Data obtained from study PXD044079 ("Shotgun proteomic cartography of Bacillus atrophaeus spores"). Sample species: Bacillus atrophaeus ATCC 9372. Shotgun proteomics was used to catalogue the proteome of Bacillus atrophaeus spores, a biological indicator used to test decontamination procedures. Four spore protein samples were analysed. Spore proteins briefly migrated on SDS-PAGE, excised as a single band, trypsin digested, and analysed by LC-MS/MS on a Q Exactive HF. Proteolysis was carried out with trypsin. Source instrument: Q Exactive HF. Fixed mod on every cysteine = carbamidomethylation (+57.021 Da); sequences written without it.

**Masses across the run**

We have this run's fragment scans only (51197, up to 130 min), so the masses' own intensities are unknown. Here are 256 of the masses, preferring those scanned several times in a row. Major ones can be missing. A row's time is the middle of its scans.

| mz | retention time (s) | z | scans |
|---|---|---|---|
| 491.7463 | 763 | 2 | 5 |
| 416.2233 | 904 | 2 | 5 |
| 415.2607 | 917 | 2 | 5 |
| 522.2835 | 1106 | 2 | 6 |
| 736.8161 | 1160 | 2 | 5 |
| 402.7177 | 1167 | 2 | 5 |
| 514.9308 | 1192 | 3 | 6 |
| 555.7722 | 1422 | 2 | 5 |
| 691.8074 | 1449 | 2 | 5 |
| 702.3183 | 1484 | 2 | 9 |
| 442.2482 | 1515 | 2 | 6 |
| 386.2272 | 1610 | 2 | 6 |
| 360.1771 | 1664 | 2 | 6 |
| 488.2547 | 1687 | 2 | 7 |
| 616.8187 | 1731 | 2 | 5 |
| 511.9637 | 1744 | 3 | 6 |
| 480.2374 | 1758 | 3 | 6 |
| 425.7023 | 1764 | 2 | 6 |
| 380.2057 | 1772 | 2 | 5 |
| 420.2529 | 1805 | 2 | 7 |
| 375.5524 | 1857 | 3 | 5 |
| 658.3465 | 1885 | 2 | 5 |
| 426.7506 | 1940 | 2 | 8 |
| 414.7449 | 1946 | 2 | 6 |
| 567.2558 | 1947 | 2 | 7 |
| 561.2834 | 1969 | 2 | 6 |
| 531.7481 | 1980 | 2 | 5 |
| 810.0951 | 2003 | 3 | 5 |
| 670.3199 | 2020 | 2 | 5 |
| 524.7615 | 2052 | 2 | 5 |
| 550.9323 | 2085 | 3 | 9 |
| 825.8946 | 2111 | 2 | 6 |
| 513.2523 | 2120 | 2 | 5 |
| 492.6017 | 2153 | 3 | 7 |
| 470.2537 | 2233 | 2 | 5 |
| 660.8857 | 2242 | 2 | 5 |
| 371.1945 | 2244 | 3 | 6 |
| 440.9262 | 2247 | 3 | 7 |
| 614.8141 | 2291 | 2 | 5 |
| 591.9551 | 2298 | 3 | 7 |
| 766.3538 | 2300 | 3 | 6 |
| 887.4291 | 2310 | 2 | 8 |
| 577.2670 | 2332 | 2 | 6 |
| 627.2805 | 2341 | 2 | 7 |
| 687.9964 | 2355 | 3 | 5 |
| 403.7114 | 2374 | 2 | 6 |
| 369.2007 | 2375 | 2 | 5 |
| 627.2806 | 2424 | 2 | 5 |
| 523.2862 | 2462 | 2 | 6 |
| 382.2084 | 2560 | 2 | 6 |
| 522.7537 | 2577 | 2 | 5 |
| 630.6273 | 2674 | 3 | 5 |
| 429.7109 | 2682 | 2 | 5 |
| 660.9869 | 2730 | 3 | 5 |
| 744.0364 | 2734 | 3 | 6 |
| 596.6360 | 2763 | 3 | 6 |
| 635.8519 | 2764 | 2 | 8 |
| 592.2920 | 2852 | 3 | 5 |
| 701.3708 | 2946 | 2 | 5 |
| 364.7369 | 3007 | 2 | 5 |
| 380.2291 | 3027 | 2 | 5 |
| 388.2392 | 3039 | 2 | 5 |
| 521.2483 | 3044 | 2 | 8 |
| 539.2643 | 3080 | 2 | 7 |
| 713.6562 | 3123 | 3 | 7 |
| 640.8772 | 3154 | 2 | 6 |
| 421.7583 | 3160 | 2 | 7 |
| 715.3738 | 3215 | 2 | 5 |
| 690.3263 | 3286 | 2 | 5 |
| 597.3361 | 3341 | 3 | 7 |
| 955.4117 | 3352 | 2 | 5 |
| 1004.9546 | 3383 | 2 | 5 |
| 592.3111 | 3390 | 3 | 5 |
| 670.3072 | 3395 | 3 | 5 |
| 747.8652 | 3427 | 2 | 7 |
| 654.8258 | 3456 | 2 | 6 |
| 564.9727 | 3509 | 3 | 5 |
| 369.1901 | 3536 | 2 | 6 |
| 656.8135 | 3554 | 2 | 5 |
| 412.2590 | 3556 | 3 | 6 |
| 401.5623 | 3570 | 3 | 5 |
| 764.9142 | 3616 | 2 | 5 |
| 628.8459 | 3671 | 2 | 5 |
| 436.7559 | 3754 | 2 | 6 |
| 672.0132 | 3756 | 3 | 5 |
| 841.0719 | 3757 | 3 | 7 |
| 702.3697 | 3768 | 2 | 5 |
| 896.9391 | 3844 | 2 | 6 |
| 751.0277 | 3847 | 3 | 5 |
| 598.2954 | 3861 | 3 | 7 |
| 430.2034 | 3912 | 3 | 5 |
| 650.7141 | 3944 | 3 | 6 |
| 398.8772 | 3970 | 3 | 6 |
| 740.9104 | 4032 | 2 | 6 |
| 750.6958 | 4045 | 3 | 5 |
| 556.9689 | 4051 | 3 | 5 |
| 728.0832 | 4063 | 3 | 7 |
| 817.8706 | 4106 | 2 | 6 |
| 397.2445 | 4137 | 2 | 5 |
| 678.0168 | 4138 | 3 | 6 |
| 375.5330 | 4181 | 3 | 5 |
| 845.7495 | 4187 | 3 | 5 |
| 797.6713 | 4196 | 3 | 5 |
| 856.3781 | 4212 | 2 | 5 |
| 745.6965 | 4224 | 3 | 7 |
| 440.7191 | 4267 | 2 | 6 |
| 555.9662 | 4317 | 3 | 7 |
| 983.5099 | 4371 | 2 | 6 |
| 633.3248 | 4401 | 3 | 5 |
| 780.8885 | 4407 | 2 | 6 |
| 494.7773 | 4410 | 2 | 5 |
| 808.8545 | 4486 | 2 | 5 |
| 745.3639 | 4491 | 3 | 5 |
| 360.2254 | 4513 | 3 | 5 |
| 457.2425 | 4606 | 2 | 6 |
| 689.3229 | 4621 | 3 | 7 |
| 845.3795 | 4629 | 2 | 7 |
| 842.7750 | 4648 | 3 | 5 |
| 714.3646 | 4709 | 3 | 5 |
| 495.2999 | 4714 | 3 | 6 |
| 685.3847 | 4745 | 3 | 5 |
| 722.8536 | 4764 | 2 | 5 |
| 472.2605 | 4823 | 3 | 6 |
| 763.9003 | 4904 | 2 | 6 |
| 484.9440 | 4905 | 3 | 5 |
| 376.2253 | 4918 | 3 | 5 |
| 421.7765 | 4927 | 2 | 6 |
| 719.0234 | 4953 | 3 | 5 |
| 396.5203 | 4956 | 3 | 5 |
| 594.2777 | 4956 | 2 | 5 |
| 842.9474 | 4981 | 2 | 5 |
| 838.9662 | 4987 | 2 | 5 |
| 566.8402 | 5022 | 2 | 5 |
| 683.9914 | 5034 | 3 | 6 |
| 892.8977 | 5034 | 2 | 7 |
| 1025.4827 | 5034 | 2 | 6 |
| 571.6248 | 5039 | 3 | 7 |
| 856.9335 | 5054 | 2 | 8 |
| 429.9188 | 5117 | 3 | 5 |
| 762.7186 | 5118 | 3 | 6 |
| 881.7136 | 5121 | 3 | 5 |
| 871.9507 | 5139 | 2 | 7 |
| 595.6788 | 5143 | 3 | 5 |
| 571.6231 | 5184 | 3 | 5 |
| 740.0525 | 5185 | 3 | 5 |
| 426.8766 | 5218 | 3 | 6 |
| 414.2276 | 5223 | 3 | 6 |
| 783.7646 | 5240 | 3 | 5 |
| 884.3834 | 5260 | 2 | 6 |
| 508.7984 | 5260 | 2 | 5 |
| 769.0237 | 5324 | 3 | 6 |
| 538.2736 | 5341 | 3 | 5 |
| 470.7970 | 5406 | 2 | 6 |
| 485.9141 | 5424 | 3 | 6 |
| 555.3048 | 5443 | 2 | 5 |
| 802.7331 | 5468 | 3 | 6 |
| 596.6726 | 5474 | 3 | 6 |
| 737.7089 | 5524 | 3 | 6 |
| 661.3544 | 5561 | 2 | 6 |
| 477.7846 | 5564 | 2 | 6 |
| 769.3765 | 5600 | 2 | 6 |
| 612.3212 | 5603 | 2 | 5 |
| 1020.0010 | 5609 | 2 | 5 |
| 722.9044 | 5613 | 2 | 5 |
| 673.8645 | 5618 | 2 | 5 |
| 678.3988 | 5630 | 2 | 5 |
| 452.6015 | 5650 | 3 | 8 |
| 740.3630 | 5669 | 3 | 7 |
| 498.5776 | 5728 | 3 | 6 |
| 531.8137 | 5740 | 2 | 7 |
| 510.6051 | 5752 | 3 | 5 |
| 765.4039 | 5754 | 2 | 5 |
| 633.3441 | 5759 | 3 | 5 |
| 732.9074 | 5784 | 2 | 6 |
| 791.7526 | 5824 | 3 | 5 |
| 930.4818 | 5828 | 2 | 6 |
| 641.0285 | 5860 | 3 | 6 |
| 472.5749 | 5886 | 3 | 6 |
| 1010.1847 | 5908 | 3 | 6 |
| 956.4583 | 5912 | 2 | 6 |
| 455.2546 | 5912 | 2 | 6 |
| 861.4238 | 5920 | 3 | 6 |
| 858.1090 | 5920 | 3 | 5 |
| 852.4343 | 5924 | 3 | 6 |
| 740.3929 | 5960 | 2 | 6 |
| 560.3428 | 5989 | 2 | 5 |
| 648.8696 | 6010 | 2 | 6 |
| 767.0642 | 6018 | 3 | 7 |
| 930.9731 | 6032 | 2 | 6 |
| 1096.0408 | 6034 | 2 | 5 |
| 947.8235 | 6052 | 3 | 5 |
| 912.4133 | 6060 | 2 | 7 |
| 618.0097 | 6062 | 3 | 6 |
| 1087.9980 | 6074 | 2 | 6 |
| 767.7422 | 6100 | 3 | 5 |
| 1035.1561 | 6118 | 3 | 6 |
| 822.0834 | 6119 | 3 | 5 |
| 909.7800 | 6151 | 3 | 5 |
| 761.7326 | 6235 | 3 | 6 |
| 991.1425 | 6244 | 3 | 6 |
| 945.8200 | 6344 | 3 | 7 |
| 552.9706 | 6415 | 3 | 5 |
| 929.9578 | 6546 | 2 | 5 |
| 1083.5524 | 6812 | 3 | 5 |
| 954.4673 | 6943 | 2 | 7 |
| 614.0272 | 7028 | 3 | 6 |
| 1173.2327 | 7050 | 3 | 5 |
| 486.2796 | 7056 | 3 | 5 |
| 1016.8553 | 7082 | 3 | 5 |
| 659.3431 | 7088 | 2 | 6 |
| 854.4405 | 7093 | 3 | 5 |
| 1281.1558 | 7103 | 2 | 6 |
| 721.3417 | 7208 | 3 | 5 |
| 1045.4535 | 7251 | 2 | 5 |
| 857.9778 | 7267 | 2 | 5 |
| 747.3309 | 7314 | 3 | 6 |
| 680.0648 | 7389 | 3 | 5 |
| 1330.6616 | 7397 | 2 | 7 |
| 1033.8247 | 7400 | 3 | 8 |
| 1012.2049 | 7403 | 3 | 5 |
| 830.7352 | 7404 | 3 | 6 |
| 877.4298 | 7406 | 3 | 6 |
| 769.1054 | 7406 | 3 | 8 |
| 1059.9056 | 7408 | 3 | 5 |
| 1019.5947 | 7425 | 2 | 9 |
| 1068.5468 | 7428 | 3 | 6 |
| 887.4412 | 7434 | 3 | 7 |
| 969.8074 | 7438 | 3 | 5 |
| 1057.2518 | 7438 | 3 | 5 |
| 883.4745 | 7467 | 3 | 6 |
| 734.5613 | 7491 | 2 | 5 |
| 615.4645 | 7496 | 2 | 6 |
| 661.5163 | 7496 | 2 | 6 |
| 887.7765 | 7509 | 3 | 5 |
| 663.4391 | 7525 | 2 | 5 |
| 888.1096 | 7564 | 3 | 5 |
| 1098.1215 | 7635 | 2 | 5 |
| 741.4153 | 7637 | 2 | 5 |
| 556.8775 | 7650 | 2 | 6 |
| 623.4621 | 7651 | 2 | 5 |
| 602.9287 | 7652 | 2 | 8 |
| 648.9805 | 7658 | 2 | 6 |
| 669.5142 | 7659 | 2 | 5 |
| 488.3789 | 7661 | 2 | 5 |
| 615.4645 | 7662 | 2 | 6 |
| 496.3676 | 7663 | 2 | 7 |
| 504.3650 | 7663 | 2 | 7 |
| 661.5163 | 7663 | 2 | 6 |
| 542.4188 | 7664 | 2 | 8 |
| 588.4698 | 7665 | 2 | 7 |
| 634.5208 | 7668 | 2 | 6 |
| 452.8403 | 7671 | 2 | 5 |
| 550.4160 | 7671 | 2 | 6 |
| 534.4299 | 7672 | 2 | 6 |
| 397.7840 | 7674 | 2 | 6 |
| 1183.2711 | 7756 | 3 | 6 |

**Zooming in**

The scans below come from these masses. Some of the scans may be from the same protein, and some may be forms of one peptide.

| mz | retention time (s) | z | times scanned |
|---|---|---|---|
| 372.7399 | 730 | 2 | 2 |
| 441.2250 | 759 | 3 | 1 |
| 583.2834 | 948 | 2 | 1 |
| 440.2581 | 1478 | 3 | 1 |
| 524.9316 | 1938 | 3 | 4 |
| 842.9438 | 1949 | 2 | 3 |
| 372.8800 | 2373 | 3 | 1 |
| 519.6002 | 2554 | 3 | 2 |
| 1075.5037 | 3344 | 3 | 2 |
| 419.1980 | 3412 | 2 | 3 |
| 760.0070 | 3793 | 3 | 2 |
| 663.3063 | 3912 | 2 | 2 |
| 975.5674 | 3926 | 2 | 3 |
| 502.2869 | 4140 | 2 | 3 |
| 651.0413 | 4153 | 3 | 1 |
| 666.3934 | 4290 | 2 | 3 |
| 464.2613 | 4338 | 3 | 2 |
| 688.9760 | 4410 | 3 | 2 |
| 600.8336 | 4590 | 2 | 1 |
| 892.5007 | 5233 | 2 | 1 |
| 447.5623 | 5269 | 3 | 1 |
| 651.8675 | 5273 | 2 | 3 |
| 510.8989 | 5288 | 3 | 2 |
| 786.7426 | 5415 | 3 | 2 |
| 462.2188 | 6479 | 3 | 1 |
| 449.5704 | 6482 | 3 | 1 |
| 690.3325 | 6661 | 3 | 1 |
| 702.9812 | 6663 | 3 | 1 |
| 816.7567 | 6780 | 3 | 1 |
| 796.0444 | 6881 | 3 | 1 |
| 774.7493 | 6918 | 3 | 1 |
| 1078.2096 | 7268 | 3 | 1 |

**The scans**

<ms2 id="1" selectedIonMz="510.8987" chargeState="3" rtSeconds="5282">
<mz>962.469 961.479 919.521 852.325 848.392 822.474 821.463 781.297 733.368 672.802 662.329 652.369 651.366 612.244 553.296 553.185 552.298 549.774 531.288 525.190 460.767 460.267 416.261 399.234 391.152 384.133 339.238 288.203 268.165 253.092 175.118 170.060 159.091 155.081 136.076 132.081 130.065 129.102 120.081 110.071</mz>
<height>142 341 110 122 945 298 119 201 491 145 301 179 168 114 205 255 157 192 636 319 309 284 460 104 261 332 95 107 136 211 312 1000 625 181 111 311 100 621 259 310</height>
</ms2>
Top hit: WMDHIDAMDQLR (firm)
Protein: Protein translocase subunit SecA (secA, A0ABM5M1H7)
Ion assignments:
- imm H, 110.071
- imm W, 159.091
- y(1), 175.118
- internal DH, 253.092
- y(2), 288.203
- internal MDH, 384.133
- y(3)-NH3, 399.234
- y(3), 416.261
- y(4), 531.288
- y(9)^2+, 549.774
- y(5), 662.329
- y(11)^2+, 672.802
- y(6), 733.368
- y(7), 848.392
- y(8), 961.479

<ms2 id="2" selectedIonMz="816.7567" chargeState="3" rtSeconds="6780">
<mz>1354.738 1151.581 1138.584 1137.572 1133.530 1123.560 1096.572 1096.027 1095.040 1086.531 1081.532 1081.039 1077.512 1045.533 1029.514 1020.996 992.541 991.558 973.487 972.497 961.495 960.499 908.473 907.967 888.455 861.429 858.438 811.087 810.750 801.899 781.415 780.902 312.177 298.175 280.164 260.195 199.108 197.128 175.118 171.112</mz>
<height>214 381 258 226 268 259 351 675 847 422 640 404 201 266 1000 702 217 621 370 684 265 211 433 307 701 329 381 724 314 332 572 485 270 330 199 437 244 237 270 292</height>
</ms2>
Top hit: QRFEVIDSENLRDIVENMIK (good)
Protein: Protein translocase subunit SecA (secA, A0ABM5M1H7)
Ion assignments:
- y(2), 260.195
- y(13)^2+, 780.902
- b(13)^2+, 801.899
- parent-H2O^3+, 810.750
- parent-NH3^3+, 811.087
- b(14)^2+, 858.438
- b(7), 888.455
- b(15)^2+, 907.967
- b(15)^2+ M+1, 908.473
- y(8), 961.495
- b(16)^2+, 972.497
- b(17)-NH3^2+, 1020.996
- b(17)^2+, 1029.514
- b(9)-H2O, 1086.531
- b(18)^2+, 1095.040
- b(19)^2+, 1151.581

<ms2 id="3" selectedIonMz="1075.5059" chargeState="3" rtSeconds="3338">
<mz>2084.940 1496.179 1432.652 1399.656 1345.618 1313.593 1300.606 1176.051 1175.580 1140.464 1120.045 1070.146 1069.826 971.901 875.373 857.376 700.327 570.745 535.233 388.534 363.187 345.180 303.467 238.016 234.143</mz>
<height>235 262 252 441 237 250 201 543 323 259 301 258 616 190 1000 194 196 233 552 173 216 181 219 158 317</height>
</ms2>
Top hit: AEIESNLEREEVVQGQTTAHQPQDGDESK (good)
Protein: Protein translocase subunit SecA (secA, A0ABM5M1H7)
Ion assignments:
- y(2), 234.143
- y(3)-H2O, 345.180
- y(3), 363.187
- y(5), 535.233
- y(10)^2+, 570.745
- b(12)^2+, 700.327
- y(8)-H2O, 857.376
- y(8), 875.373
- parent-NH3^3+, 1069.826
- b(21)^2+, 1175.580
- b(11), 1300.606
- b(24)^2+, 1345.618
- b(12), 1399.656
- b(27)^2+, 1496.179

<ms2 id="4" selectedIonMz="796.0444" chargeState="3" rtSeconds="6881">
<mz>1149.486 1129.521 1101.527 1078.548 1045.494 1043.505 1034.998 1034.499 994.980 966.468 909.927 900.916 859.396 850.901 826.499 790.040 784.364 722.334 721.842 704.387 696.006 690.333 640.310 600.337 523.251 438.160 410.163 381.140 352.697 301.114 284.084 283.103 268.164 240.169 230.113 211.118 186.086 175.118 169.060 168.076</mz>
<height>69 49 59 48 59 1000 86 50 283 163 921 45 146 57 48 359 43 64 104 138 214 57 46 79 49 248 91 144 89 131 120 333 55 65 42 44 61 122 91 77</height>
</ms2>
Top hit: QGDPGITQFYLSMEDELMRR (firm)
Protein: Protein translocase subunit SecA (secA, A0ABM5M1H7)
Ion assignments:
- b(2)-H2O, 168.076
- b(2)-NH3, 169.060
- y(1), 175.118
- b(2), 186.086
- internal TQ, 230.113
- internal PGI, 268.164
- b(3)-H2O, 283.103
- b(3)-NH3, 284.084
- b(3), 301.114
- y(5)^2+, 352.697
- b(4)-NH3, 381.140
- b(5)-NH3, 438.160
- y(10)^2+, 640.310
- y(17)^3+, 696.006
- y(5), 704.387
- y(11)^2+, 721.842
- parent-H2O^3+, 790.040
- y(13)^2+, 859.396
- y(14)-H2O^2+, 900.916
- y(14)^2+, 909.927
- y(15)^2+, 966.468
- y(16)^2+, 994.980
- y(17)-H2O^2+, 1034.499
- y(17)-NH3^2+, 1034.998
- y(17)^2+, 1043.505
- y(19)^2+, 1129.521

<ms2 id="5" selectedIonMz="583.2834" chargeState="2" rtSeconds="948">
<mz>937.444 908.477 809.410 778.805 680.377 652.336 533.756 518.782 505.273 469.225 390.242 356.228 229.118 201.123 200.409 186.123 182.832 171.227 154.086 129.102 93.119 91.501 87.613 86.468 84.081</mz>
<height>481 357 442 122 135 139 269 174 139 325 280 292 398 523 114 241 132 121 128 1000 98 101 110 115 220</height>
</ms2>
Top hit: VEGNNFDSRK (firm)
Protein: Protein translocase subunit SecA (secA, A0ABM5M1H7)
Ion assignments:
- imm K-NH3, 84.081
- y(1)-H2O, 129.102
- a(2), 201.123
- b(2), 229.118
- y(3), 390.242
- y(8)^2+, 469.225
- y(4), 505.273
- y(9)^2+, 533.756
- y(5), 652.336
- y(8), 937.444

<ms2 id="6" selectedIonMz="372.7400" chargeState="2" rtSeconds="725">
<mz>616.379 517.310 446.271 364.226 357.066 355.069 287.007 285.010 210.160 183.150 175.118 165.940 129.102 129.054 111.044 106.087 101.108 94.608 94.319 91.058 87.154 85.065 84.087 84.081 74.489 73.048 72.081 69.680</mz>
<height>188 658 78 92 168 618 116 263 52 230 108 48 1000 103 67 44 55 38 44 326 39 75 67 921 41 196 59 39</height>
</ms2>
Top hit: KVAGTLR (firm)
Protein: ATP synthase subunit alpha (atpA, A0ABM5M297)
Ion assignments:
- imm V, 72.081
- imm K-NH3, 84.081
- a(1), 101.108
- y(1), 175.118
- b(2)-H2O, 210.160
- parent-NH3^2+, 364.226
- y(4), 446.271
- y(5), 517.310
- y(6), 616.379

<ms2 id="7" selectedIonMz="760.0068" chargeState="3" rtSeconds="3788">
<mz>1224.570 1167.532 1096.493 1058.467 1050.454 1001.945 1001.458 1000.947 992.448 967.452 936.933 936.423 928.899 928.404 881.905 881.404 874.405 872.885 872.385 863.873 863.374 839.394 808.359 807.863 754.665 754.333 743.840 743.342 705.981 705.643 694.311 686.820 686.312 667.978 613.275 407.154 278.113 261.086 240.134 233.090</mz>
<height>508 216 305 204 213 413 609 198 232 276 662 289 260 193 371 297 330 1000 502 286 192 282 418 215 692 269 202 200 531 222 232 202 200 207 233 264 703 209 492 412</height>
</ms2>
Top hit: YNEKEENFGAEQMREFEK (firm)
Protein: Protein translocase subunit SecA (secA, A0ABM5M1H7)
Ion assignments:
- b(2)-NH3, 261.086
- b(2), 278.113
- b(3), 407.154
- y(11)^2+, 686.312
- y(12)^2+, 743.342
- y(12)^2+ M+1, 743.840
- parent-NH3^3+, 754.333
- parent-NH3^3+ M+1, 754.665
- y(13)^2+, 807.863
- y(13)^2+ M+1, 808.359
- y(6), 839.394
- y(14)-H2O^2+, 863.374
- b(14)^2+, 863.873
- y(14)^2+, 872.385
- y(14)^2+ M+1, 872.885
- b(15)^2+, 928.404
- b(15)^2+ M+1, 928.899
- y(15)^2+, 936.423
- y(7), 967.452
- y(16)-NH3^2+, 992.448
- y(16)^2+, 1000.947
- b(16)^2+, 1001.945
- y(8), 1096.493
- y(9), 1167.532
- y(10), 1224.570

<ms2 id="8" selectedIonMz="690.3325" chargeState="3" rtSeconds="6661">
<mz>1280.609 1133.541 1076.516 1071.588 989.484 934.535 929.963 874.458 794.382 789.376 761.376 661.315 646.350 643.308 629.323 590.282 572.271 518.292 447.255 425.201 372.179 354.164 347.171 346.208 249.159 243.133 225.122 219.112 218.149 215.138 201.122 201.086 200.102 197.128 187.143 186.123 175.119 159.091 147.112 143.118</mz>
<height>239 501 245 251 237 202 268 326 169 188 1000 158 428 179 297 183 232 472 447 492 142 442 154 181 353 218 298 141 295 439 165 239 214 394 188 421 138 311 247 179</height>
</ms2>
Top hit: ELEAFAQFGSDLDQATQAK (firm)
Protein: ATP synthase subunit alpha (atpA, A0ABM5M297)
Ion assignments:
- y(1), 147.112
- internal AQ, 200.102
- internal EA, 201.086
- y(2)-NH3, 201.122
- a(2), 215.138
- y(2), 218.149
- internal AF, 219.112
- b(2)-H2O, 225.122
- b(2), 243.133
- y(3), 346.208
- internal FAQ, 347.171
- b(3)-H2O, 354.164
- b(3), 372.179
- b(4)-H2O, 425.201
- y(4), 447.255
- y(5), 518.292
- b(5)-H2O, 572.271
- b(5), 590.282
- y(6)-NH3, 629.323
- b(6)-H2O, 643.308
- y(6), 646.350
- b(6), 661.315
- y(7), 761.376
- b(7), 789.376
- y(8), 874.458
- y(9), 989.484
- y(10), 1076.516
- y(11), 1133.541
- y(12), 1280.609

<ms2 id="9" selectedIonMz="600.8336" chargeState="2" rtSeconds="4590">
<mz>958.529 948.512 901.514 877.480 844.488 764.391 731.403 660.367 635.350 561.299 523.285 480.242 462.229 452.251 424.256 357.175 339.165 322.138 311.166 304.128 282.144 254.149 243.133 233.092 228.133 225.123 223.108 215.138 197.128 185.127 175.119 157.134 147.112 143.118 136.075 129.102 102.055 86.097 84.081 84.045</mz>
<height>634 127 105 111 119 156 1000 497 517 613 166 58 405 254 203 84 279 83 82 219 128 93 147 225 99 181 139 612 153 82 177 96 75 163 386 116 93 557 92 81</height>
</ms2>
Top hit: ELGGLAVVGTER (firm)
Protein: Protein translocase subunit SecA (secA, A0ABM5M1H7)
Ion assignments:
- imm E-H2O, 84.045
- imm L/I, 86.097
- a(1), 102.055
- internal LA-CO, 157.134
- y(1), 175.119
- internal LA, 185.127
- a(2), 215.138
- b(2)-H2O, 225.123
- internal LGG, 228.133
- b(2), 243.133
- b(3)-H2O, 282.144
- b(4)-H2O, 339.165
- b(4), 357.175
- b(5)-H2O, 452.251
- y(4), 462.229
- b(6)-H2O, 523.285
- y(5), 561.299
- y(6), 660.367
- y(7), 731.403
- y(8), 844.488
- y(9), 901.514
- y(10), 958.529
Likely interfering peptide: YSALEPYISR [z=2] - b(3) 322.138, y(5) 635.350, y(6) 764.391, y(7) 877.480, y(8) 948.512

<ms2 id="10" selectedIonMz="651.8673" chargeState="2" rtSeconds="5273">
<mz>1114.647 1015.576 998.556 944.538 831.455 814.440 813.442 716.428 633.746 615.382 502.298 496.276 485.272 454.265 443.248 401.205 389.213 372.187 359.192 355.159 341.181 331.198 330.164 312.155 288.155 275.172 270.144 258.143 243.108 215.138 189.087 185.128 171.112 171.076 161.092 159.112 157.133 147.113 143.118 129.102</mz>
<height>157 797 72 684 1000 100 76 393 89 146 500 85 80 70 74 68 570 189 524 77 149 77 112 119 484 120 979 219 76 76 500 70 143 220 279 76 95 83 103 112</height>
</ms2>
Top hit: TSVAIDTILNQK (firm)
Protein: ATP synthase subunit alpha (atpA, A0ABM5M297)
Ion assignments:
- y(1)-H2O, 129.102
- internal VA-CO, 143.118
- y(1), 147.113
- internal AI-CO, 157.133
- a(2), 161.092
- b(2)-H2O, 171.076
- internal VA, 171.112
- internal AI, 185.128
- b(2), 189.087
- internal TI, 215.138
- internal NQ, 243.108
- y(2)-NH3, 258.143
- b(3)-H2O, 270.144
- y(2), 275.172
- b(3), 288.155
- internal IDT-H2O, 312.155
- internal IDT, 330.164
- a(4), 331.198
- b(4)-H2O, 341.181
- b(4), 359.192
- y(3)-NH3, 372.187
- y(3), 389.213
- internal AIDT, 401.205
- internal IDTI, 443.248
- b(5)-H2O, 454.265
- y(4)-NH3, 485.272
- y(4), 502.298
- y(5), 615.382
- y(6), 716.428
- y(7)-H2O, 813.442
- y(7), 831.455
- y(8), 944.538
- y(9)-NH3, 998.556
- y(9), 1015.576
- y(10), 1114.647

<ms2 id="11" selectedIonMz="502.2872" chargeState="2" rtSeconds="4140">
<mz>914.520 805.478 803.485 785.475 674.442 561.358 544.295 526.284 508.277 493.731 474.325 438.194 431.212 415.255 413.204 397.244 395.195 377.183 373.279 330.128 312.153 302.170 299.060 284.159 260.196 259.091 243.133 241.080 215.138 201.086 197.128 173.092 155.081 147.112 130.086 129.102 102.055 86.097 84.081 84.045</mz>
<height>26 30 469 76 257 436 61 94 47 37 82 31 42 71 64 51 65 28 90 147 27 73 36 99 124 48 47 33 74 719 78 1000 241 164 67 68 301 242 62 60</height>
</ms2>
Top hit: AEEISTLIK (firm)
Protein: ATP synthase subunit alpha (atpA, A0ABM5M297)
Ion assignments:
- imm E-H2O, 84.045
- imm K-NH3, 84.081
- imm L/I, 86.097
- imm E, 102.055
- y(1)-H2O, 129.102
- y(1)-NH3, 130.086
- y(1), 147.112
- a(2), 173.092
- internal TL-H2O, 197.128
- b(2), 201.086
- internal TL, 215.138
- internal EE-H2O, 241.080
- internal EI, 243.133
- internal EE, 259.091
- y(2), 260.196
- internal IST-H2O, 284.159
- internal IST, 302.170
- b(3), 330.128
- y(3), 373.279
- internal ISTL, 415.255
- internal EIST, 431.212
- y(4), 474.325
- y(5), 561.358
- y(6), 674.442
- y(7)-H2O, 785.475
- y(7), 803.485
- y(8)-H2O, 914.520

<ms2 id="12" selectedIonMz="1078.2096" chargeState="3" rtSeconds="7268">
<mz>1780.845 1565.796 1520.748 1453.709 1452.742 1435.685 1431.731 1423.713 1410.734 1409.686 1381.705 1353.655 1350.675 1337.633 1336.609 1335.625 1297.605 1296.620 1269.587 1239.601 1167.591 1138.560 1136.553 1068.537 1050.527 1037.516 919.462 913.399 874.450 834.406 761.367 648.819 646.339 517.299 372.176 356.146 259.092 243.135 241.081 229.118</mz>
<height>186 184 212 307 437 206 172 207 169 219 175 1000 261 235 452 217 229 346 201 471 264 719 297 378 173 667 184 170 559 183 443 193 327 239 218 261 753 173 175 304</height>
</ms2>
Top hit: EELPEEWKLDGLVELVNTTYLDEGALEK (firm)
Protein: Protein translocase subunit SecA (secA, A0ABM5M1H7)
Ion assignments:
- internal LD, 229.118
- b(2)-H2O, 241.081
- internal EL, 243.135
- b(2), 259.092
- internal PEE, 356.146
- b(3), 372.176
- y(5), 517.299
- y(6), 646.339
- y(7), 761.367
- b(14)^2+, 834.406
- y(8), 874.450
- b(7), 913.399
- y(9), 1037.516
- b(9)-H2O, 1136.553
- y(10), 1138.560
- y(11), 1239.601
- b(10), 1269.587
- y(12)-H2O, 1335.625
- y(12)-NH3, 1336.609
- y(12), 1353.655
- y(13)-NH3, 1435.685
- y(13), 1452.742
- b(13)-H2O, 1520.748
- y(14), 1565.796

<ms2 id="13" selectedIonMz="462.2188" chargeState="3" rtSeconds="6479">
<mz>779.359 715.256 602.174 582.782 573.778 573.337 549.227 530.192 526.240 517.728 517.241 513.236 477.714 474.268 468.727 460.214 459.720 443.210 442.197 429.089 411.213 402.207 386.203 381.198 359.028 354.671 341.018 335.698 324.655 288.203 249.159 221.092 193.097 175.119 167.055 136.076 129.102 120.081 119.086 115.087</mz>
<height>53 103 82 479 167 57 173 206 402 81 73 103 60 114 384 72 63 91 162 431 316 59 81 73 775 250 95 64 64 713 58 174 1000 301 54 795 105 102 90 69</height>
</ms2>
Top hit: GYLDDIPVADIR + a calcium ion in place of two protons (+37.947 Da) (site open) (good)
Protein: ATP synthase subunit alpha (atpA, A0ABM5M297)
Ion assignments:
- imm Y, 136.076
- y(1), 175.119
- a(2), 193.097
- b(2), 221.092
- y(2), 288.203
- y(6)^2+, 335.698
- y(3)-NH3, 386.203
- y(11)^3+, 443.210
- y(8)-H2O^2+, 459.720
- y(8)-NH3^2+, 460.214
- y(8)^2+, 468.727
- y(4), 474.268
- y(9)-NH3^2+, 517.728
- y(9)^2+, 526.240
- y(5), 573.337
- y(10)-H2O^2+, 573.778
- y(10)^2+, 582.782
- b(5), 602.174
- b(6), 715.256

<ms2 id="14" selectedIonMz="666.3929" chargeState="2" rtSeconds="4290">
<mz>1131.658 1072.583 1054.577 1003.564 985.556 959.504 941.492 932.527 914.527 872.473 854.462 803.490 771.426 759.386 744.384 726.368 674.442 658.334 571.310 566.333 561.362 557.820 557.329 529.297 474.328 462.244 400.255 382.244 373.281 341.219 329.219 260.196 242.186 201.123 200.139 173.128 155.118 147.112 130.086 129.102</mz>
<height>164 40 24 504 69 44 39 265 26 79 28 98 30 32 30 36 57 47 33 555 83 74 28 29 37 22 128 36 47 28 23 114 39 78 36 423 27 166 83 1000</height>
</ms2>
Compared with scan 11, this peptide measures about 328.21 Da heavier. The peaks in common include scan 11's y(1), y(2), y(3), y(4), y(5), y(6) and y(7). Shifted by that mass: scan 11's b(2) to 529.297 (b(5) here), b(3) to 658.334 (b(6) here).
Top hit: SIKAEEISTLIK (firm)
Protein: ATP synthase subunit alpha (atpA, A0ABM5M297)
Ion assignments:
- y(1)-H2O, 129.102
- y(1)-NH3, 130.086
- y(1), 147.112
- a(2), 173.128
- internal KA, 200.139
- b(2), 201.123
- y(2)-H2O, 242.186
- y(2), 260.196
- b(3), 329.219
- y(3), 373.281
- b(4)-H2O, 382.244
- b(4), 400.255
- y(4), 474.328
- b(5), 529.297
- y(10)-H2O^2+, 557.329
- y(10)-NH3^2+, 557.820
- y(5), 561.362
- y(10)^2+, 566.333
- b(6), 658.334
- y(6), 674.442
- b(7), 771.426
- y(7), 803.490
- y(8)-H2O, 914.527
- y(8), 932.527
- b(9)-H2O, 941.492
- b(9), 959.504
- y(9)-H2O, 985.556
- y(9), 1003.564
- b(10)-H2O, 1054.577
- b(10), 1072.583
- y(10), 1131.658

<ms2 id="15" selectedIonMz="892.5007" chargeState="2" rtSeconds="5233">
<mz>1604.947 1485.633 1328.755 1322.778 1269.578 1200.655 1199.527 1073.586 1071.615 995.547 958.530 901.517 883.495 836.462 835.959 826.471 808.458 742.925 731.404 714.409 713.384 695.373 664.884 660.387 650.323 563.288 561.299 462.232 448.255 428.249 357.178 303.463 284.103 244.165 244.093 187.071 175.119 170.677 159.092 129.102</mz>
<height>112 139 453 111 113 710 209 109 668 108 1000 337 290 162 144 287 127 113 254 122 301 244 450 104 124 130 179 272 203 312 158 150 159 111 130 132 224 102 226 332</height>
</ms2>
Against scan 9, the neutral mass is about 583.33 Da heavier. The peaks in common include scan 9's y(1), y(4), y(5), y(7), y(9) and y(10). Shifted by that mass: scan 9's b(2) to 826.471 (b(8) here).
Top hit: LGEGVKELGGLAVVGTER (firm)
Protein: Protein translocase subunit SecA (secA, A0ABM5M1H7)
Ion assignments:
- y(1), 175.119
- internal GE, 187.071
- internal GEG, 244.093
- b(4), 357.178
- internal KELG, 428.249
- y(4), 462.232
- y(5), 561.299
- y(13)^2+, 664.884
- b(7)-H2O, 695.373
- b(7), 713.384
- y(14)^2+, 714.409
- y(7), 731.404
- y(15)^2+, 742.925
- b(8)-H2O, 808.458
- b(8), 826.471
- y(17)^2+, 835.959
- y(17)^2+ M+1, 836.462
- b(9), 883.495
- y(9), 901.517
- y(10), 958.530
- y(11), 1071.615
- y(12), 1200.655
- b(14), 1322.778
- y(13), 1328.755

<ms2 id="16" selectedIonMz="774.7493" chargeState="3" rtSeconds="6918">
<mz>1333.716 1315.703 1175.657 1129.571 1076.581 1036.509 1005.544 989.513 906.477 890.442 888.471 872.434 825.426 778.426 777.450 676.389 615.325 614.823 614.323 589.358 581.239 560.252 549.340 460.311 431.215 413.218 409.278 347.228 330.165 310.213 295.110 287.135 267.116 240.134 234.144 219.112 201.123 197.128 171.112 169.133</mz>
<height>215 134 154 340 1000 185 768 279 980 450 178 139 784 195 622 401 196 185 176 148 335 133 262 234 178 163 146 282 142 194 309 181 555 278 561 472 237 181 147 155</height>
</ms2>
Top hit: YMTGQPVLVGTVAVETSELISK (firm)
Protein: Protein translocase subunit SecA (secA, A0ABM5M1H7)
Ion assignments:
- internal PV-CO, 169.133
- internal VA, 171.112
- internal PV, 197.128
- internal TV, 201.123
- y(2), 234.144
- a(2), 267.116
- internal TGQ, 287.135
- b(2), 295.110
- internal PVL, 310.213
- internal VET, 330.165
- y(3), 347.228
- internal PVLV, 409.278
- internal TSEL, 431.215
- y(4), 460.311
- b(5), 581.239
- y(5), 589.358
- y(6), 676.389
- b(8)-H2O, 872.434
- y(8)-H2O, 888.471
- b(8), 890.442
- y(8), 906.477
- b(9), 989.513
- y(9), 1005.544
- y(10), 1076.581
- b(11)-H2O, 1129.571
- y(11), 1175.657
- y(13)-H2O, 1315.703
- y(13), 1333.716

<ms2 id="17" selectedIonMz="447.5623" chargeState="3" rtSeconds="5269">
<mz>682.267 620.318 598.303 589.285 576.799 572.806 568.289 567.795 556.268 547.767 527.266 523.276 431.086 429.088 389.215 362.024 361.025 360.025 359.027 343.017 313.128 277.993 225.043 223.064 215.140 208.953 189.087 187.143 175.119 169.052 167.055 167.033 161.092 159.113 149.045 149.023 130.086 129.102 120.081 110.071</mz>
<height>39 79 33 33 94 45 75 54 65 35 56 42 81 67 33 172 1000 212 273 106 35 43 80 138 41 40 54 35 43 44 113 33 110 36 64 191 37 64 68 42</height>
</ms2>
Top hit: TSVAIDTILNQK plus a calcium ion in place of two protons (+37.947 Da), site not determined (tentative)
Protein: ATP synthase subunit alpha (atpA, A0ABM5M297), if the peptide is right
Ion assignments:
- y(1)-H2O, 129.102
- y(1)-NH3, 130.086
- a(2), 161.092
- b(2), 189.087
- y(3), 389.215
- y(9)^2+, 527.266
- y(10)-H2O^2+, 567.795
- y(10)-NH3^2+, 568.289
- y(10)^2+, 576.799
- y(11)^2+, 620.318

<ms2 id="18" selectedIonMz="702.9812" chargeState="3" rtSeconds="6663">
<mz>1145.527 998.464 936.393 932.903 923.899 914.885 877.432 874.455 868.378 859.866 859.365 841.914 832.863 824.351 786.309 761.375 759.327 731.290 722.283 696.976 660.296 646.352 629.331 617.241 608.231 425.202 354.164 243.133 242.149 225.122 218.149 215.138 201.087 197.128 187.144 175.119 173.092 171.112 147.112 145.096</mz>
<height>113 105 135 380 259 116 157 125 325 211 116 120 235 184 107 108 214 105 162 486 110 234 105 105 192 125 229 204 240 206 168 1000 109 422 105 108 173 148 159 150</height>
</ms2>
Compared with scan 8, this peptide measures about 37.95 Da heavier. Recurring here: scan 8's b(2), y(1), y(2), y(6), y(7) and y(8).
Top hit: ELEAFAQFGSDLDQATQAK with a calcium ion in place of two protons (+37.947 Da); the site is not settled (good)
Protein: ATP synthase subunit alpha (atpA, A0ABM5M297)
Ion assignments:
- internal AT-CO, 145.096
- y(1), 147.112
- internal AT, 173.092
- internal EA, 201.087
- a(2), 215.138
- y(2), 218.149
- b(2)-H2O, 225.122
- b(2), 243.133
- b(3)-H2O, 354.164
- b(4)-H2O, 425.202
- y(6), 646.352
- parent-H2O^3+, 696.976
- y(14)^2+, 759.327
- y(7), 761.375
- y(15)-NH3^2+, 824.351
- y(15)^2+, 832.863
- y(16)-H2O^2+, 859.365
- y(16)-NH3^2+, 859.866
- y(16)^2+, 868.378
- y(8), 874.455
- y(17)-H2O^2+, 923.899
- y(17)^2+, 932.903

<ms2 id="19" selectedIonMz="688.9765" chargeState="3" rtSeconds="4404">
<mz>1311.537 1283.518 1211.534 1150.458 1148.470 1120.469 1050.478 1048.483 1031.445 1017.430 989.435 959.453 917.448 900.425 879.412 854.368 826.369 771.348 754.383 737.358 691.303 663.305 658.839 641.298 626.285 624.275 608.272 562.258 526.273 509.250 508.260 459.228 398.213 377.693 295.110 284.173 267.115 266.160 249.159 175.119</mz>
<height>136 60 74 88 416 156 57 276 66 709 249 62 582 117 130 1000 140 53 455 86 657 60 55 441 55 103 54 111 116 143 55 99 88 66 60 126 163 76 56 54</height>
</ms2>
Top hit: RFEEEYYMYLDQNHK (firm)
Protein: ATP synthase subunit alpha (atpA, A0ABM5M297)
Ion assignments:
- y(2)-H2O, 266.160
- internal YM-CO, 267.115
- y(2), 284.173
- internal YM, 295.110
- y(6)^2+, 377.693
- y(3), 398.213
- y(7)^2+, 459.228
- y(4)-H2O, 508.260
- y(4)-NH3, 509.250
- y(4), 526.273
- b(4), 562.258
- y(5)-NH3, 624.275
- y(5), 641.298
- a(5), 663.305
- b(5), 691.303
- y(6)-NH3, 737.358
- y(6), 754.383
- a(6), 826.369
- b(6), 854.368
- y(7)-NH3, 900.425
- y(7), 917.448
- a(7), 989.435
- b(7), 1017.430
- y(8), 1048.483
- a(8), 1120.469
- b(8), 1148.470
- b(9), 1311.537

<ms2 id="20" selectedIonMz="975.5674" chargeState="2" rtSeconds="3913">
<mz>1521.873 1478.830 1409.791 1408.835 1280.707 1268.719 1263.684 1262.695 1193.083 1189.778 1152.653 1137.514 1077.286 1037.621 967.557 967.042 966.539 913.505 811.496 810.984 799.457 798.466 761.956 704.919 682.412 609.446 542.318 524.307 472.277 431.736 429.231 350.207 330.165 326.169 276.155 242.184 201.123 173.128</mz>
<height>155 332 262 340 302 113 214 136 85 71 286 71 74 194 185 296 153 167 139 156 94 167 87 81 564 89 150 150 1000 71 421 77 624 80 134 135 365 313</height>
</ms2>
Top hit: TVEVLKQDLNKPLPVEK (firm)
Protein: ATP synthase subunit alpha (atpA, A0ABM5M297)
Ion assignments:
- a(2), 173.128
- b(2), 201.123
- internal LK, 242.184
- y(2), 276.155
- internal PVE, 326.169
- b(3), 330.165
- b(4), 429.231
- y(4), 472.277
- b(5)-H2O, 524.307
- b(5), 542.318
- y(6), 682.412
- y(12)^2+, 704.919
- b(7), 798.466
- y(14)^2+, 810.984
- b(8), 913.505
- parent-NH3^2+, 967.042
- y(9), 1037.621
- y(10), 1152.653
- y(11)-H2O, 1262.695
- y(11)-NH3, 1263.684
- b(11), 1268.719
- y(11), 1280.707
- y(12), 1408.835
- b(13), 1478.830
- y(13), 1521.873

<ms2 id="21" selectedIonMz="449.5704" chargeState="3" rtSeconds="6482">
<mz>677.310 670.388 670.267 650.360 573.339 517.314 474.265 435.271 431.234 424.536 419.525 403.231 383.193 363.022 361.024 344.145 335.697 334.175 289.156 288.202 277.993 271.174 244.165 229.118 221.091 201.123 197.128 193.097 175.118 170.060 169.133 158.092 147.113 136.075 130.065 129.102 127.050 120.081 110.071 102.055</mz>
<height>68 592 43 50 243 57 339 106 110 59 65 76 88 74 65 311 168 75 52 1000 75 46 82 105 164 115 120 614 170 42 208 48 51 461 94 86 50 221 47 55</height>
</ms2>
Compared with scan 13, this peptide measures about 37.95 Da lighter. Recurring here: scan 13's b(2), y(1), y(2), y(4), y(5) and y(6)^2+. Shifted by that mass: scan 13's b(6) to 677.310.
Top hit: GYLDDIPVADIR (firm)
Protein: ATP synthase subunit alpha (atpA, A0ABM5M297)
Ion assignments:
- imm Y, 136.075
- y(1)-NH3, 158.092
- internal PV-CO, 169.133
- y(1), 175.118
- a(2), 193.097
- internal PV, 197.128
- internal LD-CO, 201.123
- b(2), 221.091
- internal LD, 229.118
- y(2)-NH3, 271.174
- y(2), 288.202
- b(3), 334.175
- y(6)^2+, 335.697
- internal LDD, 344.145
- internal PVAD, 383.193
- y(3), 403.231
- y(4), 474.265
- y(5), 573.339
- y(6), 670.388
- b(6), 677.310

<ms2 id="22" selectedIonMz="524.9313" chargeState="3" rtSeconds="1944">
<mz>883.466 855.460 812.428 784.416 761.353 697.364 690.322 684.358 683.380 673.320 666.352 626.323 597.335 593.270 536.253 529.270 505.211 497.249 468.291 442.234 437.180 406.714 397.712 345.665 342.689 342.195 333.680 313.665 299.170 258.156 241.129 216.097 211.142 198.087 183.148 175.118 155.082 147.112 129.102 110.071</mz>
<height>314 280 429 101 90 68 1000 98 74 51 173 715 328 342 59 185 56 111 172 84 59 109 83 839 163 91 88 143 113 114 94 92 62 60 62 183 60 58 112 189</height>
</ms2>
Top hit: TRPIESQAPGVM[+15.9949]DR (firm)
Protein: ATP synthase subunit alpha (atpA, A0ABM5M297)
Ion assignments:
- internal PG, 155.082
- y(1), 175.118
- internal PI-CO, 183.148
- internal SQ-H2O, 198.087
- internal PI, 211.142
- internal SQ, 216.097
- b(2)-NH3, 241.129
- b(2), 258.156
- b(5)^2+, 299.170
- y(6)-CH4SO^2+, 313.665
- b(6)-H2O^2+, 333.680
- b(6)^2+, 342.689
- y(6)^2+, 345.665
- b(7)-H2O^2+, 397.712
- b(7)^2+, 406.714
- y(3), 437.180
- b(8)^2+, 442.234
- b(4), 468.291
- y(5)-CH4SO, 529.270
- y(4), 536.253
- y(5), 593.270
- b(5), 597.335
- y(6)-CH4SO, 626.323
- b(6)-H2O, 666.352
- b(6), 684.358
- y(6), 690.322
- y(7)-CH4SO, 697.364
- y(7), 761.353
- b(7), 812.428
- a(8), 855.460
- b(8), 883.466

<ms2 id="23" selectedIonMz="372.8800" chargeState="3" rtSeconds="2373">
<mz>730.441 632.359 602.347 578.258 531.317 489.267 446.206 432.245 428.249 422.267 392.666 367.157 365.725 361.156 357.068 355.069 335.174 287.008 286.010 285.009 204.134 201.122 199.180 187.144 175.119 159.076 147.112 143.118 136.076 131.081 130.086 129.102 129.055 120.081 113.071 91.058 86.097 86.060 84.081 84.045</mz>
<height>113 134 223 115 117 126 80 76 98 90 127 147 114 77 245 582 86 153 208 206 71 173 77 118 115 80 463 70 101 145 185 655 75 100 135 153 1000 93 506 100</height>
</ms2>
Top hit: GTDIKLGEGVK (firm)
Protein: Protein translocase subunit SecA (secA, A0ABM5M1H7)
Ion assignments:
- imm E-H2O, 84.045
- imm K-NH3, 84.081
- imm L/I, 86.097
- y(1)-H2O, 129.102
- y(1)-NH3, 130.086
- a(2), 131.081
- y(1), 147.112
- b(2), 159.076
- y(7)^2+, 365.725
- y(8)^2+, 422.267
- internal KLGE, 428.249
- y(4), 432.245
- y(5), 489.267
- y(6), 602.347
- y(7), 730.441

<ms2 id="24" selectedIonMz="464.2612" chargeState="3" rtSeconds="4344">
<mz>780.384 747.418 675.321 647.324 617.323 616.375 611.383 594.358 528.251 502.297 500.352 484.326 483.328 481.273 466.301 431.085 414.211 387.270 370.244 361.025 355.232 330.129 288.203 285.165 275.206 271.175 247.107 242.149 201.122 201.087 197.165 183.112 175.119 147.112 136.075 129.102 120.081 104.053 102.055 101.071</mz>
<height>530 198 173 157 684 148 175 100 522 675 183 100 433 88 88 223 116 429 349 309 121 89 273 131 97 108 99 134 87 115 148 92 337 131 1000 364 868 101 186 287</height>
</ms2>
Top hit: KQLLQYDDVLR (firm)
Protein: Protein translocase subunit SecA (secA, A0ABM5M1H7)
Ion assignments:
- imm Q, 101.071
- b(2)-H2O^2+, 120.081
- imm Y, 136.075
- y(1), 175.119
- internal QL, 242.149
- y(2)-NH3, 271.175
- y(2), 288.203
- internal DDV, 330.129
- internal QLL, 355.232
- b(3), 370.244
- y(3), 387.270
- b(4)-NH3, 466.301
- b(4), 483.328
- y(4), 502.297
- b(5)-NH3, 594.358
- b(5), 611.383
- y(5), 617.323
- y(6), 780.384

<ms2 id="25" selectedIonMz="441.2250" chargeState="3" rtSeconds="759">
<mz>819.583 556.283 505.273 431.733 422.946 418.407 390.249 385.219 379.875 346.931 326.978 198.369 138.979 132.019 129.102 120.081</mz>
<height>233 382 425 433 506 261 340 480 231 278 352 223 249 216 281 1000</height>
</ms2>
Compared with scan 5, the neutral mass is about 156.10 Da heavier. Recurring here: scan 5's y(3) and y(4). Moved by the same mass: that scan's b(2) to 385.219 (b(3) here).
Top hit: RVEGNNFDSRK (good)
Protein: Protein translocase subunit SecA (secA, A0ABM5M1H7)
Ion assignments:
- b(2)-NH3^2+, 120.081
- y(1)-H2O, 129.102
- b(3), 385.219
- y(3), 390.249
- y(4), 505.273
- b(5), 556.283

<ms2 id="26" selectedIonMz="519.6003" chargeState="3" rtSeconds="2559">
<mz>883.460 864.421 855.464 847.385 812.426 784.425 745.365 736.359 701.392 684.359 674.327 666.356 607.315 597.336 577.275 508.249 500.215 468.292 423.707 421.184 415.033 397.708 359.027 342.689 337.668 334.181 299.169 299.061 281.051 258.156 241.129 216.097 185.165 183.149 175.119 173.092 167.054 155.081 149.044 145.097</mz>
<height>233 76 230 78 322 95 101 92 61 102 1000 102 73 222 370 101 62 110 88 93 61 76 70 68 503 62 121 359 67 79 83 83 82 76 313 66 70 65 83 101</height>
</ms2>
Against scan 22, the neutral mass is about 15.99 Da lighter. Shared peaks include that scan's b(4), b(5), b(5)^2+, b(6), b(6)^2+, b(7), b(8) and y(1). Shifted by that mass, divided by the ion's charge: scan 22's y(3) to 421.184, y(5) to 577.275, y(6) to 674.327, y(6)^2+ to 337.668, y(7) to 745.365.
Top hit: TRPIESQAPGVMDR (firm)
Protein: ATP synthase subunit alpha (atpA, A0ABM5M297)
Ion assignments:
- internal PG, 155.081
- y(1), 175.119
- internal SQ, 216.097
- b(2)-NH3, 241.129
- b(2), 258.156
- b(5)^2+, 299.169
- y(6)^2+, 337.668
- b(6)^2+, 342.689
- b(7)-H2O^2+, 397.708
- y(3), 421.184
- b(4), 468.292
- internal PGVMD, 500.215
- y(5), 577.275
- b(5), 597.336
- b(6)-H2O, 666.356
- y(6), 674.327
- b(6), 684.359
- y(7), 745.365
- a(7), 784.425
- b(7), 812.426
- a(8), 855.464
- b(8), 883.460

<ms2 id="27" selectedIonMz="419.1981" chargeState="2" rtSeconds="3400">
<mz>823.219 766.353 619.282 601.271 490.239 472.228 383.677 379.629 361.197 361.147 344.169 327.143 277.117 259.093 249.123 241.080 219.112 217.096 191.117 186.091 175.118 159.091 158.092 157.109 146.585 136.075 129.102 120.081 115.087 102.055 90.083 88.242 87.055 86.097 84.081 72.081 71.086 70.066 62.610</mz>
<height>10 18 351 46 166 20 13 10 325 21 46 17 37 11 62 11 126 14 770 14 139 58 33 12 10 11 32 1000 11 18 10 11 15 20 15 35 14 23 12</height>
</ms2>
Top hit: unidentified

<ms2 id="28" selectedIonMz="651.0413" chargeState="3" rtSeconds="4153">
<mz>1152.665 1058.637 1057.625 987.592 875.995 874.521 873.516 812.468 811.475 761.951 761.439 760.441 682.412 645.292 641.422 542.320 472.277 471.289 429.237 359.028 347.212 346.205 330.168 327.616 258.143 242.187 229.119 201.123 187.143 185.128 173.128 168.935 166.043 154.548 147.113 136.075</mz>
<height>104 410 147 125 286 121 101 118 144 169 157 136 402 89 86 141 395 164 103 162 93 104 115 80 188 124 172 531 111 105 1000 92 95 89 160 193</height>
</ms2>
Relative to scan 20, this peptide measures about 0.98 Da heavier. The peaks in common include scan 20's b(2), b(3), b(4), b(5), y(4), y(6) and y(10). Shifted by that mass, divided by the ion's charge: scan 20's y(14)^2+ to 811.475.
Top hit: TVEVLKQ[+0.9840]DLNKPLPVEK (fair); TVEVLKQDLN[+0.9840]KPLPVEK (speculative)
Localization is not certain.
Protein: ATP synthase subunit alpha (atpA, A0ABM5M297)
Ion assignments for the first candidate:
- y(1), 147.113
- a(2), 173.128
- b(2), 201.123
- internal VE, 229.119
- internal LK, 242.187
- y(2)-H2O, 258.143
- b(3), 330.168
- b(4), 429.237
- y(4), 472.277
- b(5), 542.320
- y(6), 682.412
- y(13)^2+, 761.951
- y(14)^2+, 811.475
- y(15)^2+, 875.995
- y(10), 1152.665

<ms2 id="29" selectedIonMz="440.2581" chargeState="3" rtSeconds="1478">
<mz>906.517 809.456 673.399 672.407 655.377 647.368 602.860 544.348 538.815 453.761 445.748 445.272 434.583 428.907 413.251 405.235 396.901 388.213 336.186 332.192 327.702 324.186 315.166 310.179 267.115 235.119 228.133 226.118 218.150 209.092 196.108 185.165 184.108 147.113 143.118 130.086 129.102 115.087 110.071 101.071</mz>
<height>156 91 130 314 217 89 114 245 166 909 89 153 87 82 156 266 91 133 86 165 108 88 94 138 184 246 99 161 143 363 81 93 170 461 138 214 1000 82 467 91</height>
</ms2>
Top hit: NKGIPHQVLNAK (firm)
Protein: Protein translocase subunit SecA (secA, A0ABM5M1H7)
Ion assignments:
- imm Q, 101.071
- imm H, 110.071
- y(1)-H2O, 129.102
- y(1)-NH3, 130.086
- y(1), 147.113
- y(2), 218.150
- b(2)-NH3, 226.118
- internal QV, 228.133
- internal PH, 235.119
- y(3)-NH3, 315.166
- b(6)^2+, 324.186
- y(3), 332.192
- b(7)^2+, 388.213
- y(7)^2+, 405.235
- b(4), 413.251
- parent-NH3^3+, 434.583
- y(4), 445.272
- y(8)^2+, 453.761
- y(10)^2+, 538.815
- y(5), 544.348
- y(11)^2+, 602.860
- b(6), 647.368
- y(6)-NH3, 655.377
- y(6), 672.407
- y(7), 809.456
- y(8), 906.517

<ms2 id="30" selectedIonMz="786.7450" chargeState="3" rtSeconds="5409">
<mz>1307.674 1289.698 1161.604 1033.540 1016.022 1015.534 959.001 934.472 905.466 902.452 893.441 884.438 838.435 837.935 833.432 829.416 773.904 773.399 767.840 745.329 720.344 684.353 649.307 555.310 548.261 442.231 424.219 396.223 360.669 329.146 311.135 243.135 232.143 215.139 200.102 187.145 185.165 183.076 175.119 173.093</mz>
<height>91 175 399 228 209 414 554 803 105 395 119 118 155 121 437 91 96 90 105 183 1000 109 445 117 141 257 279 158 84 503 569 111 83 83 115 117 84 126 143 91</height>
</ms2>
Top hit: EAQIIEEAGQKGAVTIATNMAGR (firm)
Protein: Protein translocase subunit SecA (secA, A0ABM5M1H7)
Ion assignments:
- a(2), 173.093
- y(1), 175.119
- b(2)-H2O, 183.076
- internal TI-CO, 187.145
- internal AQ, 200.102
- internal TI, 215.139
- y(2), 232.143
- internal IE, 243.135
- b(3)-H2O, 311.135
- b(3), 329.146
- b(4)-H2O, 424.219
- b(4), 442.231
- y(5), 548.261
- b(5), 555.310
- y(6), 649.307
- b(6), 684.353
- y(7), 720.344
- y(16)^2+, 773.399
- y(16)^2+ M+1, 773.904
- y(17)-NH3^2+, 829.416
- y(8), 833.432
- y(17)^2+, 837.935
- y(17)^2+ M+1, 838.435
- b(8), 884.438
- y(18)-H2O^2+, 893.441
- y(18)^2+, 902.452
- y(9), 934.472
- y(19)^2+, 959.001
- y(20)^2+, 1015.534
- y(10), 1033.540
- y(12), 1161.604
- y(13), 1289.698
- b(13)-H2O, 1307.674

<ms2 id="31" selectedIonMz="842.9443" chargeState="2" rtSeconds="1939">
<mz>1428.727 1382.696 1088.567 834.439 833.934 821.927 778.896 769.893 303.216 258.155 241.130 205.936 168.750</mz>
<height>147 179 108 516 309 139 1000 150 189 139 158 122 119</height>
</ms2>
Top hit: TRPIESQAPGVMDRK (good)
Protein: ATP synthase subunit alpha (atpA, A0ABM5M297)
Ion assignments:
- b(2)-NH3, 241.130
- b(2), 258.155
- y(2), 303.216
- b(14)^2+, 769.893
- parent-H2O^2+, 833.934
- parent-NH3^2+, 834.439
- y(10), 1088.567
- b(13), 1382.696

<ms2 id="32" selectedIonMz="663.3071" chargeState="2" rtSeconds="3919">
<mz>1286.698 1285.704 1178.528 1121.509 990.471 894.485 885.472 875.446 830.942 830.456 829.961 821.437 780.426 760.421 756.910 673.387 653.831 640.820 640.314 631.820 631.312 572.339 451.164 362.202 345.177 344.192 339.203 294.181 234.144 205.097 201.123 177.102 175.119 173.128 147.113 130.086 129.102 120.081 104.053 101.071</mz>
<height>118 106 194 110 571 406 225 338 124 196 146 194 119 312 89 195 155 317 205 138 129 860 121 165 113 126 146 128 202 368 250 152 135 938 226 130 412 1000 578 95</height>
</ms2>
Top hit: FGMDDSTPIQSK (firm)
Protein: Protein translocase subunit SecA (secA, A0ABM5M1H7)
Ion assignments:
- imm Q, 101.071
- imm M, 104.053
- imm F, 120.081
- y(1)-H2O, 129.102
- y(1)-NH3, 130.086
- y(1), 147.113
- a(2), 177.102
- b(2), 205.097
- y(2), 234.144
- internal PIQ, 339.203
- y(3)-H2O, 344.192
- y(3)-NH3, 345.177
- y(3), 362.202
- b(4), 451.164
- y(5), 572.339
- y(6), 673.387
- y(7), 760.421
- y(8), 875.446
- y(9), 990.471
- y(10), 1121.509
- y(11), 1178.528

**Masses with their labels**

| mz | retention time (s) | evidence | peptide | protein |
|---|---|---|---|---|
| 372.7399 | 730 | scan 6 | KVAGTLR | atpA |
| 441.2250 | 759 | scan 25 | RVEGNNFDSRK | secA |
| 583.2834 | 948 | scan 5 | VEGNNFDSRK | secA |
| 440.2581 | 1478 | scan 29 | NKGIPHQVLNAK | secA |
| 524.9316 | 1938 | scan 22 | TRPIESQAPGVM[+15.9949]DR | atpA |
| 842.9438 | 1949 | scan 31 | TRPIESQAPGVMDRK | atpA |
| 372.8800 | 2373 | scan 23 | GTDIKLGEGVK | secA |
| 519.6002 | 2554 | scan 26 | TRPIESQAPGVMDR | atpA |
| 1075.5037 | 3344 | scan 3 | AEIESNLEREEVVQGQTTAHQPQDGDESK | secA |
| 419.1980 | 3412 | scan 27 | unknown | - |
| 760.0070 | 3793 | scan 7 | YNEKEENFGAEQMREFEK | secA |
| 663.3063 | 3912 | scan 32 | FGMDDSTPIQSK | secA |
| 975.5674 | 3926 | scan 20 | TVEVLKQDLNKPLPVEK | atpA |
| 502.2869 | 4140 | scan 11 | AEEISTLIK | atpA |
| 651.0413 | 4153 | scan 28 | TVEVLKQ[+0.9840]DLNKPLPVEK (site uncertain) | atpA |
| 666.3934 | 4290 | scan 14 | SIKAEEISTLIK | atpA |
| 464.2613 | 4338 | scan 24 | KQLLQYDDVLR | secA |
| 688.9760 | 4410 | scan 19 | RFEEEYYMYLDQNHK | atpA |
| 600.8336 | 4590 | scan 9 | ELGGLAVVGTER | secA |
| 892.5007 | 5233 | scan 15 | LGEGVKELGGLAVVGTER | secA |
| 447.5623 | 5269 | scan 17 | TSVAIDTILNQK + a calcium ion in place of two protons (+37.947 Da) (site open) (only a guess) | atpA, if the peptide is right |
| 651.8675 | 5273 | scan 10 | TSVAIDTILNQK | atpA |
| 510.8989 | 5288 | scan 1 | WMDHIDAMDQLR | secA |
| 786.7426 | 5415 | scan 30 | EAQIIEEAGQKGAVTIATNMAGR | secA |
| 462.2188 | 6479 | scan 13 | GYLDDIPVADIR and a calcium ion in place of two protons (+37.947 Da), position not fixed by the fragments | atpA |
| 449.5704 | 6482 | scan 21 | GYLDDIPVADIR | atpA |
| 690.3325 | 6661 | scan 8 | ELEAFAQFGSDLDQATQAK | atpA |
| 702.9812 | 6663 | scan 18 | ELEAFAQFGSDLDQATQAK with a calcium ion in place of two protons (+37.947 Da) (unlocalised) | atpA |
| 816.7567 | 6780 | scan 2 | QRFEVIDSENLRDIVENMIK | secA |
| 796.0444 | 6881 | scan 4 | QGDPGITQFYLSMEDELMRR | secA |
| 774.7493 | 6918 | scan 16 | YMTGQPVLVGTVAVETSELISK | secA |
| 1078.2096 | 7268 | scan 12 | EELPEEWKLDGLVELVNTTYLDEGALEK | secA |

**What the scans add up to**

- Scans 1, 2, 3, 4, 5, 7, 9, 12, 15, 16, 23, 24, 25, 29, 30 and 32: 16 peptides of Protein translocase subunit SecA (secA, A0ABM5M1H7). These scans cover residues 426-447, 451-462, 467-512, 529-548, 561-572, 584-604, 613-632, 646-673, 696-713, 724-735 and 778-806 of its 841 residues.
- Scans 6, 8, 10, 11, 13, 14, 18, 19, 20, 21, 22, 26, 28 and 31: 10 peptides of ATP synthase subunit alpha (atpA, A0ABM5M297). These scans cover residues 2-13, 126-140, 176-187, 377-383, 391-409, 416-432 and 443-469 of its 502 residues. Scan 17 may belong here too.